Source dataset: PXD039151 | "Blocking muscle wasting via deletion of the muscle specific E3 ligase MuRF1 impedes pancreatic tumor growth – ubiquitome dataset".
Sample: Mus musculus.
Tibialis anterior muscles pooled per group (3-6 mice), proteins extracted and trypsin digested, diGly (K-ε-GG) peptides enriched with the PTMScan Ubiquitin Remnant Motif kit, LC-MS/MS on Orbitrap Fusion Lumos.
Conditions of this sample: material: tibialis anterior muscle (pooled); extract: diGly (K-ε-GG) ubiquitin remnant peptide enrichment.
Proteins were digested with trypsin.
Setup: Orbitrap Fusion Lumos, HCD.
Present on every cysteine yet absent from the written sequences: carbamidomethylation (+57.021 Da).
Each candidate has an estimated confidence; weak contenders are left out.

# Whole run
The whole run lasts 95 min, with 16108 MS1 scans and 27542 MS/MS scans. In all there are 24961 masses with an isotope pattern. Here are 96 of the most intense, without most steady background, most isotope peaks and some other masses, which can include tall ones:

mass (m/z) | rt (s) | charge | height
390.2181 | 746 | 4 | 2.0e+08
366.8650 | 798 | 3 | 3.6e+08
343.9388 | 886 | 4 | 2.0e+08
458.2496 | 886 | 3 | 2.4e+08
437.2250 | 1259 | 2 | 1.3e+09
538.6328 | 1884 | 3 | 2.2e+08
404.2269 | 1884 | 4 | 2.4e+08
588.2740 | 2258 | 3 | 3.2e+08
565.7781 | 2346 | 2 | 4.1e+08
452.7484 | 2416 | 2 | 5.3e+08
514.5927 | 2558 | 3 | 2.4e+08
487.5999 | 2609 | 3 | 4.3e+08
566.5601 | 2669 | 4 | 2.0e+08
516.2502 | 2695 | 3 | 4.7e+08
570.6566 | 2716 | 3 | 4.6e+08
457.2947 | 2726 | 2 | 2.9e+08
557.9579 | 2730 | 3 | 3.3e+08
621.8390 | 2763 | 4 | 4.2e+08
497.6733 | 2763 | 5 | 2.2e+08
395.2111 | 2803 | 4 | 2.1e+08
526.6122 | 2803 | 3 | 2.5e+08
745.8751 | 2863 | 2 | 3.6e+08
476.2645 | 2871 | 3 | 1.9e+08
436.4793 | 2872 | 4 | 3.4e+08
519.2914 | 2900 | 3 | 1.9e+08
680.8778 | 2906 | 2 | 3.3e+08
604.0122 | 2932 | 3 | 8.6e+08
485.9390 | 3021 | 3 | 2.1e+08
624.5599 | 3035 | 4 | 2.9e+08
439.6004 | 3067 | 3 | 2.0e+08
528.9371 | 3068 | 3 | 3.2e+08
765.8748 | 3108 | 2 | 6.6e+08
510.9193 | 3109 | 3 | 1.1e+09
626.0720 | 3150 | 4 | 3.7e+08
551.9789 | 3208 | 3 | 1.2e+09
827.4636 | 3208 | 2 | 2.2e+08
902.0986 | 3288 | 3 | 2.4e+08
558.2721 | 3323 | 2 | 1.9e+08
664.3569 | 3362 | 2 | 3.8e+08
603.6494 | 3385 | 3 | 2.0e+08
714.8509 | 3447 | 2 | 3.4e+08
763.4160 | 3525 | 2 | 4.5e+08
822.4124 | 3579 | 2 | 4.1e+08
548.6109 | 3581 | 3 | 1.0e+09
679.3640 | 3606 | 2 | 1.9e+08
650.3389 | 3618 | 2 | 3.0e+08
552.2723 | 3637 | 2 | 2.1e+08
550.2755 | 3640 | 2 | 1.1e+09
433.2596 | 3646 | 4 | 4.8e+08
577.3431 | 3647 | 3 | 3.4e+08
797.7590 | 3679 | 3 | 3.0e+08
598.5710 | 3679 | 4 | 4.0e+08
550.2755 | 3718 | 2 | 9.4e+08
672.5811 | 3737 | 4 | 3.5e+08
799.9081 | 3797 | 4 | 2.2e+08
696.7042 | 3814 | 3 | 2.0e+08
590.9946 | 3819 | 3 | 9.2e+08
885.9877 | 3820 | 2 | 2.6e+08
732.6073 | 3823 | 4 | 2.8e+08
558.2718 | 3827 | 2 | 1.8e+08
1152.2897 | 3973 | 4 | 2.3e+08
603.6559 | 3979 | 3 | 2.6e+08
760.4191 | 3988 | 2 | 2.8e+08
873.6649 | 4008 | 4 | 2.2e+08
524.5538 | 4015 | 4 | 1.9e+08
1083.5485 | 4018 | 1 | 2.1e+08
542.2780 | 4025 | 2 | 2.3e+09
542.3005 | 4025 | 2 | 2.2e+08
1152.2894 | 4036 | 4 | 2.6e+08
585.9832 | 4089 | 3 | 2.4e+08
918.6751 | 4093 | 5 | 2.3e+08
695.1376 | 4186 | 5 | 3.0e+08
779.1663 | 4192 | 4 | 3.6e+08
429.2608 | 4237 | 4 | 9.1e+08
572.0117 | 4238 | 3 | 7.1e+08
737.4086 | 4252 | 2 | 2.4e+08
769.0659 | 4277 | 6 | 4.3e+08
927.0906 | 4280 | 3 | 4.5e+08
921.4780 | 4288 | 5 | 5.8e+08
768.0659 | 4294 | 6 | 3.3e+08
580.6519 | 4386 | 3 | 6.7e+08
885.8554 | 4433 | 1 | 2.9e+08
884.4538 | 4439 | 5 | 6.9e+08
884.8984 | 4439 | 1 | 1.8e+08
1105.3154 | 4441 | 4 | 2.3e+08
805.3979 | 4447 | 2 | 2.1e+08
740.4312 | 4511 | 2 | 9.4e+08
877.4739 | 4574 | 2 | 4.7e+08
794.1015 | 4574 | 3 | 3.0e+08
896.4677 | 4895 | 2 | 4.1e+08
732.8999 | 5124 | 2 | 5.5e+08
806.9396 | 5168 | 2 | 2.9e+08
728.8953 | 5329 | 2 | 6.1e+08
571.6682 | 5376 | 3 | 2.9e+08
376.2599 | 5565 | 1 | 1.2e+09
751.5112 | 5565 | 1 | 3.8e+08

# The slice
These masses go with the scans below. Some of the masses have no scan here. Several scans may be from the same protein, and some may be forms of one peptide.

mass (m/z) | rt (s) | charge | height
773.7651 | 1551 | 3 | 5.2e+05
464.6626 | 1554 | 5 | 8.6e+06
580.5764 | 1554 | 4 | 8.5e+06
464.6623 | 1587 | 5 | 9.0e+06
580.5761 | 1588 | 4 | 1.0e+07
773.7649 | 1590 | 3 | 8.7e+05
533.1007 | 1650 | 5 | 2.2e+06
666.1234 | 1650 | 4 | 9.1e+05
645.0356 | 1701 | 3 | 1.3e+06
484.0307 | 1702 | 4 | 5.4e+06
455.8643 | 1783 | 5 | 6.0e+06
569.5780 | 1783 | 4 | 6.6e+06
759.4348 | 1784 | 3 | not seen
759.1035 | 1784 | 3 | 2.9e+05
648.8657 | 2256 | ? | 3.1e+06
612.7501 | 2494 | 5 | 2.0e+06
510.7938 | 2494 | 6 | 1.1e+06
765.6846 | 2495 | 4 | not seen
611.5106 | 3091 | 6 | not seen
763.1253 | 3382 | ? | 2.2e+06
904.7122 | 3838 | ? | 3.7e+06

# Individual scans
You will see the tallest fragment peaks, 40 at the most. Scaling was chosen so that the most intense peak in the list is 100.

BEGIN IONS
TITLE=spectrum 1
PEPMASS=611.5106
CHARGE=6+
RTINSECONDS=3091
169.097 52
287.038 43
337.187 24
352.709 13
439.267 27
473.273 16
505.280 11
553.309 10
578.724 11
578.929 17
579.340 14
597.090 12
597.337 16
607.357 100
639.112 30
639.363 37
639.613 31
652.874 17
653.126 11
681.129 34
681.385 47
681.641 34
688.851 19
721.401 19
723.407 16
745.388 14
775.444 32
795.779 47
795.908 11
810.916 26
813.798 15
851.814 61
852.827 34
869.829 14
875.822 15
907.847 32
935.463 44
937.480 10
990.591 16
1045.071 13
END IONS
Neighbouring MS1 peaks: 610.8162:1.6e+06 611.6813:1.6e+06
Suggested sequence: KPAAAPAPAPAPAPAPAKPKEEKIDLSAIKIEFSK[+114.0429] - long shot or KPAAAPAPAPAPAPAPAKPK[+114.0429]EEKIDLSAIKIEFSK - long shot or KPAAAPAPAPAPAPAPAKPKEEK[+114.0429]IDLSAIKIEFSK - long shot
Positional isomers that this scan does not fully resolve.
Marked peaks (top candidate): 337.187 (int. APAP), 352.709 (b(8)++), 439.267 (b(5)), 505.280 (int. PAPAPA), 607.357 (b(7)), 775.444 (b(9)), 795.779 (y(20)+++), 851.814 (y(22)+++), 907.847 (y(24)+++), 1045.071 (y(17)++)

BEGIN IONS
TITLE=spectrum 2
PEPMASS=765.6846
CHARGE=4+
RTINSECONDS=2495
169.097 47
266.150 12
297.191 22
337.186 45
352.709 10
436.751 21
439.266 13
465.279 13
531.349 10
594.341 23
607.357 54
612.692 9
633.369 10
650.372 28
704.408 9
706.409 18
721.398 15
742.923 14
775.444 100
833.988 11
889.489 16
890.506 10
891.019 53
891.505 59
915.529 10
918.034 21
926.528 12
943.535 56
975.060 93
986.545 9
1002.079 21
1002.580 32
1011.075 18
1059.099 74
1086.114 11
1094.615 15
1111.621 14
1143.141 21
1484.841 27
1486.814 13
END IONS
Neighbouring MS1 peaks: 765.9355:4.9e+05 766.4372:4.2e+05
Suggested sequence: KPAAAPAPAPAPAPAPAKPK[+114.0429]EEKIDLSAIK - toss-up or KPAAAPAPAPAPAPAPAKPKEEK[+114.0429]IDLSAIK - long shot
Positional isomers that this scan does not fully resolve.
Marked peaks (top candidate): 169.097 (int. PA), 266.150 (int. PAP), 297.191 (b(3)), 337.186 (int. APAP), 352.709 (b(8)++), 436.751 (b(10)++), 439.266 (b(5)), 465.279 (int. PAPAK), 531.349 (y(5)), 594.341 (y(15)+++), 607.357 (b(7)), 650.372 (y(17)+++), 704.408 (b(8)), 706.409 (y(19)+++), 742.923 (y(12)++), 775.444 (b(9)), 891.019 (y(15)++), 926.528 (y(16)++), 943.535 (b(11)), 975.060 (y(17)++), 1059.099 (y(19)++), 1086.114 (y(20)-NH3++), 1094.615 (y(20)++), 1111.621 (b(13)), 1143.141 (y(21)++), 1484.841 (y(12))

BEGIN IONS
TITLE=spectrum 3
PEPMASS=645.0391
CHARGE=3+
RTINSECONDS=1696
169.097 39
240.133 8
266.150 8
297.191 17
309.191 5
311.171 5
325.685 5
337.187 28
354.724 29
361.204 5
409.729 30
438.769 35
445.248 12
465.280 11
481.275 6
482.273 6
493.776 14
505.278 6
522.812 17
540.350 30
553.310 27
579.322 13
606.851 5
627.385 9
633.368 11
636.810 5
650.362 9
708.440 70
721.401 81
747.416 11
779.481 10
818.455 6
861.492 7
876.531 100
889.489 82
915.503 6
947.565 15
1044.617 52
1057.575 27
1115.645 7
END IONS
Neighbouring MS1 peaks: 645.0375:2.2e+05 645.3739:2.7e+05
Suggested sequence: K[+114.0429]PAAAPAPAPAPAPAPAKPK - near certain
Marked peaks: 169.097 (int. PA), 240.133 (int. PAA), 266.150 (int. PAP), 297.191 (int. PAK), 311.171 (int. PAAA), 325.685 (b(6)++), 337.187 (int. APAP), 354.724 (y(7)++), 361.204 (b(7)++), 409.729 (b(8)++), 438.769 (y(9)++), 445.248 (b(9)++), 465.280 (int. PAPAK), 482.273 (b(4)), 493.776 (b(10)++), 505.278 (int. PAPAPA), 522.812 (y(11)++), 540.350 (y(5)), 553.310 (b(5)), 606.851 (y(13)++), 650.362 (b(6)), 708.440 (y(7)), 721.401 (b(7)), 779.481 (y(8)), 818.455 (b(8)), 861.492 (a(9)), 876.531 (y(9)), 889.489 (b(9)), 947.565 (y(10)), 1044.617 (y(11)), 1057.575 (b(11)), 1115.645 (y(12))

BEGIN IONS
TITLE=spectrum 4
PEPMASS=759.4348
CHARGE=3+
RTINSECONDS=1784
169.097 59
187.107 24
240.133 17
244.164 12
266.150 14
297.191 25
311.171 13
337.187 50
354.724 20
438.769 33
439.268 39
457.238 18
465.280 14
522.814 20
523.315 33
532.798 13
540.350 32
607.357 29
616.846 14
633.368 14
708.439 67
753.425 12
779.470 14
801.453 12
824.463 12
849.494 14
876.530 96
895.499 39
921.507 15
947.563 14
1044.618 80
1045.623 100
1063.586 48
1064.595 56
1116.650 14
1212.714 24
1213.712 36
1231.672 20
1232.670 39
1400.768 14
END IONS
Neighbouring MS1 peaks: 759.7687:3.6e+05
Suggested sequence: DVK[+114.0429]KPAAAPAPAPAPAPAPAKPK isolated at M+1 - very likely
Marked peaks: 169.097 (int. PA), 187.107 (a(2)), 240.133 (int. PAA), 244.164 (y(2)), 266.150 (int. PAP), 297.191 (int. KPA), 311.171 (int. PAAA), 337.187 (int. APAP), 354.724 (y(7)++), 438.769 (y(9)++), 439.268 (y(9)++ isotope), 457.238 (b(3)), 465.280 (int. PAPAK), 522.814 (y(11)++), 523.315 (y(11)++ isotope), 540.350 (y(5)), 708.439 (y(7)), 753.425 (b(6)), 779.470 (y(8)), 824.463 (b(7)), 876.530 (y(9)), 895.499 (b(8)), 947.563 (y(10)), 1044.618 (y(11)), 1045.623 (y(11) isotope), 1063.586 (b(10)), 1064.595 (b(10) isotope), 1212.714 (y(13)), 1213.712 (y(13) isotope), 1231.672 (b(12)), 1232.670 (b(12) isotope)

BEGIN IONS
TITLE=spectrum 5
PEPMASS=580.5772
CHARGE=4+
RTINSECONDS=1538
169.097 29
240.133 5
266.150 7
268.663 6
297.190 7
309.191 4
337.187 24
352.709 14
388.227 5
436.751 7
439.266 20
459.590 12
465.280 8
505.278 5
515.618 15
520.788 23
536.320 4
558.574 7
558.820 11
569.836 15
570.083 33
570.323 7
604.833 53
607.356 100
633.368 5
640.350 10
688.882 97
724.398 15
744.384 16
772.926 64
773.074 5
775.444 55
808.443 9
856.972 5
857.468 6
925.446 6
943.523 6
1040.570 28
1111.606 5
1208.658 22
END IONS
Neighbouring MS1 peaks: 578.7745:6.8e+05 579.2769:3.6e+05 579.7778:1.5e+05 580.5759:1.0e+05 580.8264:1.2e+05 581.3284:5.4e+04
Suggested sequence: KPAAAPAPAPAPAPAPAKPK[+114.0429]EEK - very likely
Marked peaks: 169.097 (int. PA), 240.133 (int. PAA), 266.150 (int. PAP), 268.663 (b(6)++), 297.190 (b(3)), 337.187 (int. APAP), 352.709 (b(8)++), 388.227 (b(9)++), 436.751 (b(10)++), 439.266 (b(5)), 459.590 (y(12)+++), 465.280 (int. PAPAK), 505.278 (int. PAPAPA), 515.618 (y(14)+++), 520.788 (b(12)++), 536.320 (b(6)), 604.833 (b(14)++), 607.356 (b(7)), 640.350 (b(15)++), 688.882 (b(16)++), 724.398 (b(17)++), 744.384 (y(5)), 772.926 (y(14)++), 775.444 (b(9)), 808.443 (y(15)++), 856.972 (y(16)++), 857.468 (y(16)++ isotope), 943.523 (b(11)), 1040.570 (b(12)), 1111.606 (b(13)), 1208.658 (b(14))

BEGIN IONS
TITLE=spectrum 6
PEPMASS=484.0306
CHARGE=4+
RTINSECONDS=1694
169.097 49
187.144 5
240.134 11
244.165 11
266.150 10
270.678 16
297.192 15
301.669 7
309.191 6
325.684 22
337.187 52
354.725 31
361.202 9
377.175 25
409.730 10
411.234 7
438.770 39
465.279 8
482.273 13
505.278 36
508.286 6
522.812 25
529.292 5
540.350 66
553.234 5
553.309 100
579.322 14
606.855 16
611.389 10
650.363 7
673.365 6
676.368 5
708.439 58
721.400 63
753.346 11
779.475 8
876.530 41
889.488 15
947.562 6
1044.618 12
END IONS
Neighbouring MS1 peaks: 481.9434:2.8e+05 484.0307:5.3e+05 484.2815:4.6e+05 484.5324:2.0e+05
Same neutral mass as scan 3, in a different charge state and at about the same time. Shared peaks include scan 3's y(7)++, y(8), y(9), y(9)++, y(10), y(11), y(11)++ and y(13)++.
Suggested sequence: K[+114.0429]PAAAPAPAPAPAPAPAKPK - near certain
Marked peaks: 169.097 (int. PA), 240.134 (int. PAA), 244.165 (y(2)), 266.150 (int. PAP), 270.678 (y(5)++), 297.192 (int. PAK), 325.684 (b(6)++), 337.187 (int. APAP), 354.725 (y(7)++), 361.202 (b(7)++), 409.730 (b(8)++), 411.234 (b(3)), 438.770 (y(9)++), 465.279 (int. PAPAK), 482.273 (b(4)), 505.278 (int. PAPAPA), 522.812 (y(11)++), 529.292 (b(11)++), 540.350 (y(5)), 553.309 (b(5)), 606.855 (y(13)++), 611.389 (y(6)), 650.363 (b(6)), 708.439 (y(7)), 721.400 (b(7)), 779.475 (y(8)), 876.530 (y(9)), 889.488 (b(9)), 947.562 (y(10)), 1044.618 (y(11))

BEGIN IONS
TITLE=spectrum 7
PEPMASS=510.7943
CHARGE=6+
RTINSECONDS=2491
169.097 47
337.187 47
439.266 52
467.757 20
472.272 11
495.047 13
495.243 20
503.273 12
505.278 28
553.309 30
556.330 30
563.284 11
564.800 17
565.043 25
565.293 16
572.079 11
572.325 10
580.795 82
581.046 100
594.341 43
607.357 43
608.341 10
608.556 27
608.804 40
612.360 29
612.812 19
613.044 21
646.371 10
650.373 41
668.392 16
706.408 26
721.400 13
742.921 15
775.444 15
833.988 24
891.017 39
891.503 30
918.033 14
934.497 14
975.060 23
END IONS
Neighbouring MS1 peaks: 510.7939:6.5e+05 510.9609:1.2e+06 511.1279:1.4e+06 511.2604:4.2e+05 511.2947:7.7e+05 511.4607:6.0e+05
Compared with scan 5, this peptide measures about 740.44 Da heavier. The peaks in common include scan 5's b(5), b(7) and b(9). Shifted by that mass, divided by the ion's charge: scan 5's y(12)+++ to 706.408 (y(19)+++ here).
Suggested sequence: KPAAAPAPAPAPAPAPAKPK[+114.0429]EEKIDLSAIK - toss-up or KPAAAPAPAPAPAPAPAKPKEEKIDLSAIK[+114.0429] - long shot or KPAAAPAPAPAPAPAPAKPKEEK[+114.0429]IDLSAIK - long shot
Positional isomers that this scan does not fully resolve.
Marked peaks (top candidate): 337.187 (int. APAP), 439.266 (b(5)), 472.272 (b(11)++), 505.278 (int. PAPAPA), 594.341 (y(15)+++), 607.357 (b(7)), 646.371 (y(6)), 650.373 (y(17)+++), 706.408 (y(19)+++), 742.921 (y(12)++), 775.444 (b(9)), 891.017 (y(15)++), 918.033 (y(16)-NH3++), 975.060 (y(17)++)

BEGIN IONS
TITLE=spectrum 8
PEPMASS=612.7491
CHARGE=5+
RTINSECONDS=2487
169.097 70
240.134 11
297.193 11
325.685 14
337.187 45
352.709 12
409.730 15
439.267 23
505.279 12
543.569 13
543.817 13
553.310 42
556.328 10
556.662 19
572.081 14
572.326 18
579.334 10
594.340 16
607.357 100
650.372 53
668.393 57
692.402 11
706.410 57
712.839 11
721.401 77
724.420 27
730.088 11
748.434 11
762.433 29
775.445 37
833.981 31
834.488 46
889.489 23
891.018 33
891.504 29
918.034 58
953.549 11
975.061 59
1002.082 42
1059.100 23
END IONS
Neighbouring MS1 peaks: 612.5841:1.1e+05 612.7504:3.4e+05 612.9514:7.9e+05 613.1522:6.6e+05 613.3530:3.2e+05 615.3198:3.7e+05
Relative to scan 3, the neutral mass is about 1126.61 Da heavier. Shared peaks include that scan's b(5), b(6)++, b(7), b(8)++ and b(9). Shifted by that mass, divided by the ion's charge: scan 3's y(7)++ to 918.034 (y(17)++ here), y(9)++ to 1002.082 (y(19)++ here).
Suggested sequence: K[+114.0429]PAAAPAPAPAPAPAPAKPKEEKIDLSAIK - very likely
Marked peaks: 240.134 (int. PAA), 297.193 (int. PAK), 325.685 (b(6)++), 337.187 (int. APAP), 409.730 (b(8)++), 505.279 (int. PAPAPA), 553.310 (b(5)), 556.328 (y(15)+++), 556.662 (y(15)+++ isotope), 668.393 (y(19)+++), 721.401 (b(7)), 724.420 (y(21)+++), 889.489 (b(9)), 918.034 (y(17)++), 953.549 (y(18)++), 1002.082 (y(19)++)

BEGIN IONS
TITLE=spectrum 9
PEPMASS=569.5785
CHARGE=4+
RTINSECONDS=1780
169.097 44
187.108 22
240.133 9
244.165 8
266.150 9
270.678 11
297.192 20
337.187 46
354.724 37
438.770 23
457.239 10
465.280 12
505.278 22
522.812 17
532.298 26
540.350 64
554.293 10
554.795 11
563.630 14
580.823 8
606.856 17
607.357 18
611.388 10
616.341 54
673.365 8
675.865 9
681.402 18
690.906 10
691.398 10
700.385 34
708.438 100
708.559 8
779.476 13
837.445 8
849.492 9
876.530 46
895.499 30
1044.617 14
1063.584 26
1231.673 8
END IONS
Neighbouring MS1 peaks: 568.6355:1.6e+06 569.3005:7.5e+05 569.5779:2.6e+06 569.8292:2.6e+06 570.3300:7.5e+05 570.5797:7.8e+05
Relative to scan 3, this peptide measures about 342.19 Da heavier. Shared peaks include scan 3's y(7), y(7)++, y(8), y(9), y(9)++, y(11), y(11)++ and y(13)++. Shifted by that mass, divided by the ion's charge: that scan's b(5) to 895.499 (b(8) here), b(7) to 1063.584 (b(10) here), b(7)++ to 532.298 (b(10)++ here), b(8)++ to 580.823 (b(11)++ here), b(9) to 1231.673 (b(12) here).
Suggested sequence: DVK[+114.0429]KPAAAPAPAPAPAPAPAKPK - very likely or DVKK[+114.0429]PAAAPAPAPAPAPAPAKPK - long shot
Positional isomers that this scan does not fully resolve.
Marked peaks (top candidate): 169.097 (int. PA), 187.108 (a(2)), 240.133 (int. PAA), 244.165 (y(2)), 266.150 (int. PAP), 270.678 (y(5)++), 297.192 (int. KPA), 337.187 (int. APAP), 354.724 (y(7)++), 438.770 (y(9)++), 457.239 (b(3)), 465.280 (int. PAPAK), 505.278 (int. PAPAPA), 522.812 (y(11)++), 532.298 (b(10)++), 540.350 (y(5)), 580.823 (b(11)++), 606.856 (y(13)++), 607.357 (y(13)++ isotope), 611.388 (y(6)), 616.341 (b(12)++), 690.906 (y(15)++), 700.385 (b(14)++), 708.438 (y(7)), 779.476 (y(8)), 876.530 (y(9)), 895.499 (b(8)), 1044.617 (y(11)), 1063.584 (b(10)), 1231.673 (b(12))

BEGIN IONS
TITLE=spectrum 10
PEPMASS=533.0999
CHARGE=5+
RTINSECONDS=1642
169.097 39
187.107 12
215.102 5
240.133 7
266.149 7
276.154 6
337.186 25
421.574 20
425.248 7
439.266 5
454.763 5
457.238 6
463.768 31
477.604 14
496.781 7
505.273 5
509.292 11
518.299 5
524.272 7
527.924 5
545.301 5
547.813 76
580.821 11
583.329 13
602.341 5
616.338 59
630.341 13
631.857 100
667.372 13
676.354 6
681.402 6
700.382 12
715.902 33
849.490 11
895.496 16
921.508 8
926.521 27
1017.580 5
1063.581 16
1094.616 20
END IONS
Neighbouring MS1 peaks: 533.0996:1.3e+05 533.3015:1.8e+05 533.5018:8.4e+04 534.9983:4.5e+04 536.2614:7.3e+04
Compared with scan 9, this peptide measures about 386.18 Da heavier. Recurring here: scan 9's b(3), b(8), b(10), b(11)++, b(12)++ and b(14)++. Shifted by that mass, divided by the ion's charge: that scan's y(2) to 630.341 (y(5) here), y(5) to 926.521 (y(8) here), y(5)++ to 463.768 (y(8)++ here), y(7) to 1094.616 (y(10) here), y(7)++ to 547.813 (y(10)++ here).
Suggested sequence: DVK[+114.0429]KPAAAPAPAPAPAPAPAKPKEEK - very likely or DVKK[+114.0429]PAAAPAPAPAPAPAPAKPKEEK - long shot
Positional isomers that this scan does not fully resolve.
Marked peaks (top candidate): 169.097 (int. PA), 187.107 (a(2)), 215.102 (b(2)), 240.133 (int. PAA), 266.149 (int. PAP), 276.154 (y(2)), 337.186 (int. APAP), 421.574 (y(12)+++), 454.763 (y(8)-H2O++), 457.238 (b(3)), 463.768 (y(8)++), 477.604 (y(14)+++), 496.781 (b(9)++), 505.273 (int. PAPAPA), 547.813 (y(10)++), 580.821 (b(11)++), 583.329 (y(11)++), 616.338 (b(12)++), 630.341 (y(5)), 631.857 (y(12)++), 667.372 (y(13)++), 700.382 (b(14)++), 715.902 (y(14)++), 849.490 (y(25)+++), 895.496 (b(8)), 926.521 (y(8)), 1063.581 (b(10)), 1094.616 (y(10))

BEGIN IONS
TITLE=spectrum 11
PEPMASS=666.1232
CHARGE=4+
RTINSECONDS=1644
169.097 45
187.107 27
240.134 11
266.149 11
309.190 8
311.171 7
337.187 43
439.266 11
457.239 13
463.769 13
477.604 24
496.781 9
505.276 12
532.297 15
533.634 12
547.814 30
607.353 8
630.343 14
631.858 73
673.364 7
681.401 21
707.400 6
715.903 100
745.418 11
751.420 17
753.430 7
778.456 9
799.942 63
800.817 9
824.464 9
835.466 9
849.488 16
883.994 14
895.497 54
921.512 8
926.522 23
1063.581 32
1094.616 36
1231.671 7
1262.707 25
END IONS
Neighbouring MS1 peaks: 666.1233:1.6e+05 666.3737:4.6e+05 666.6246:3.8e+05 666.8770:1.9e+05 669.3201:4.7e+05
The same neutral mass as scan 10, at another charge and at about the same time. Shared peaks include that scan's y(8), y(8)++, y(10), y(10)++, y(12)++, y(14)++, y(14)+++ and y(25)+++.
Suggested sequence: DVK[+114.0429]KPAAAPAPAPAPAPAPAKPKEEK - very likely or DVKK[+114.0429]PAAAPAPAPAPAPAPAKPKEEK - long shot
Positional isomers that this scan does not fully resolve.
Marked peaks (top candidate): 169.097 (int. PA), 187.107 (a(2)), 240.134 (int. PAA), 266.149 (int. PAP), 311.171 (int. PAAA), 337.187 (int. APAP), 457.239 (b(3)), 463.769 (y(8)++), 477.604 (y(14)+++), 496.781 (b(9)++), 505.276 (int. PAPAPA), 532.297 (b(10)++), 533.634 (y(16)+++), 547.814 (y(10)++), 630.343 (y(5)), 631.858 (y(12)++), 715.903 (y(14)++), 751.420 (y(15)++), 753.430 (b(6)), 799.942 (y(16)++), 824.464 (b(7)), 835.466 (y(17)++), 849.488 (y(25)+++), 883.994 (y(18)++), 895.497 (b(8)), 926.522 (y(8)), 1063.581 (b(10)), 1094.616 (y(10)), 1231.671 (b(12)), 1262.707 (y(12))

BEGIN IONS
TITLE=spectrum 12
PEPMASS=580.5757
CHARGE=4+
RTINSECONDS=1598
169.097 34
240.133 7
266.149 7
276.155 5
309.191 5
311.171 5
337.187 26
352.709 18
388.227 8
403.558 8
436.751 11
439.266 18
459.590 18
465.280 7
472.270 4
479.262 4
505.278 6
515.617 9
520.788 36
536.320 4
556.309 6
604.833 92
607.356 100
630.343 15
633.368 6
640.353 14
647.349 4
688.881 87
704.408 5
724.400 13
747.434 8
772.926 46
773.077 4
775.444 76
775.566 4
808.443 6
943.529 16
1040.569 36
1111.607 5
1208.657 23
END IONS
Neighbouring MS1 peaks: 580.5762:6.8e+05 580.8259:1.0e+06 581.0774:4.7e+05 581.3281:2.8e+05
The same precursor as scan 5. A modification may sit on another residue here, which would move the fragments between the two sites. Recurring here: scan 5's b(14)++, b(15)++, b(16)++, b(17)++, y(12)+++, y(14)++, y(14)+++ and y(15)++.
Suggested sequence: KPAAAPAPAPAPAPAPAK[+114.0429]PKEEK - near certain
Marked peaks: 169.097 (int. PA), 240.133 (int. PAA), 266.149 (int. PAP), 276.155 (y(2)), 311.171 (int. PAAA), 337.187 (int. APAP), 352.709 (b(8)++), 388.227 (b(9)++), 403.558 (y(10)+++), 436.751 (b(10)++), 439.266 (b(5)), 459.590 (y(12)+++), 472.270 (b(11)++), 479.262 (int. PAAAPA), 505.278 (int. PAPAPA), 515.617 (y(14)+++), 520.788 (b(12)++), 536.320 (b(6)), 556.309 (b(13)++), 604.833 (b(14)++), 607.356 (b(7)), 630.343 (y(5)), 640.353 (b(15)++), 688.881 (b(16)++), 704.408 (b(8)), 724.400 (b(17)++), 772.926 (y(14)++), 775.444 (b(9)), 808.443 (y(15)++), 943.529 (b(11)), 1040.569 (b(12)), 1111.607 (b(13)), 1208.657 (b(14))

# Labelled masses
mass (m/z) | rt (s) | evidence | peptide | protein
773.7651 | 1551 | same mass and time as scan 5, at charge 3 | KPAAAPAPAPAPAPAPAKPK[+114.0429]EEK | Myl1
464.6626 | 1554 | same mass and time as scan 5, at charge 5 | KPAAAPAPAPAPAPAPAKPK[+114.0429]EEK | Myl1
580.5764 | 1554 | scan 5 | KPAAAPAPAPAPAPAPAKPK[+114.0429]EEK | Myl1
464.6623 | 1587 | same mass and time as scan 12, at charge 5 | KPAAAPAPAPAPAPAPAK[+114.0429]PKEEK | Myl1
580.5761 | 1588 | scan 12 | KPAAAPAPAPAPAPAPAK[+114.0429]PKEEK | Myl1
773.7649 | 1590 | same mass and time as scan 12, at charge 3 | KPAAAPAPAPAPAPAPAK[+114.0429]PKEEK | Myl1
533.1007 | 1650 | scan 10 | DVK[+114.0429]KPAAAPAPAPAPAPAPAKPKEEK (site uncertain) | Myl1
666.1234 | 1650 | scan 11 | DVK[+114.0429]KPAAAPAPAPAPAPAPAKPKEEK (site uncertain) | Myl1
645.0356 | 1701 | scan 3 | K[+114.0429]PAAAPAPAPAPAPAPAKPK | Myl1
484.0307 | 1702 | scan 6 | K[+114.0429]PAAAPAPAPAPAPAPAKPK | Myl1
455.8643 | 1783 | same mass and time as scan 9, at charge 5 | DVK[+114.0429]KPAAAPAPAPAPAPAPAKPK (site uncertain) | Myl1
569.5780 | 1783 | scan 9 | DVK[+114.0429]KPAAAPAPAPAPAPAPAKPK (site uncertain) | Myl1
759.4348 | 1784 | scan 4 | DVK[+114.0429]KPAAAPAPAPAPAPAPAKPK isolated at M+1 | Myl1
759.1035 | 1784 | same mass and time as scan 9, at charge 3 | DVK[+114.0429]KPAAAPAPAPAPAPAPAKPK (site uncertain) | Myl1
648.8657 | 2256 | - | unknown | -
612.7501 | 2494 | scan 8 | K[+114.0429]PAAAPAPAPAPAPAPAKPKEEKIDLSAIK | Myl1
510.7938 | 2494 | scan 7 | KPAAAPAPAPAPAPAPAKPK[+114.0429]EEKIDLSAIK (site uncertain) | Myl1
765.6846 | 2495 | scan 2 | KPAAAPAPAPAPAPAPAKPK[+114.0429]EEKIDLSAIK (site uncertain) | Myl1
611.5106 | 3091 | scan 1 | KPAAAPAPAPAPAPAPAKPKEEKIDLSAIKIEFSK[+114.0429] (only a guess) | Myl1, if the peptide is right
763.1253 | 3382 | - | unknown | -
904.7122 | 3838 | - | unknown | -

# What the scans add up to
- Scans 2, 3, 4, 5, 6, 7, 8, 9, 10, 11 and 12: 5 peptides of Myosin light chain 1/3, skeletal muscle isoform (Myl1, P05977). These scans cover residues 6-38 of its 188 residues. Scan 1 may belong here too.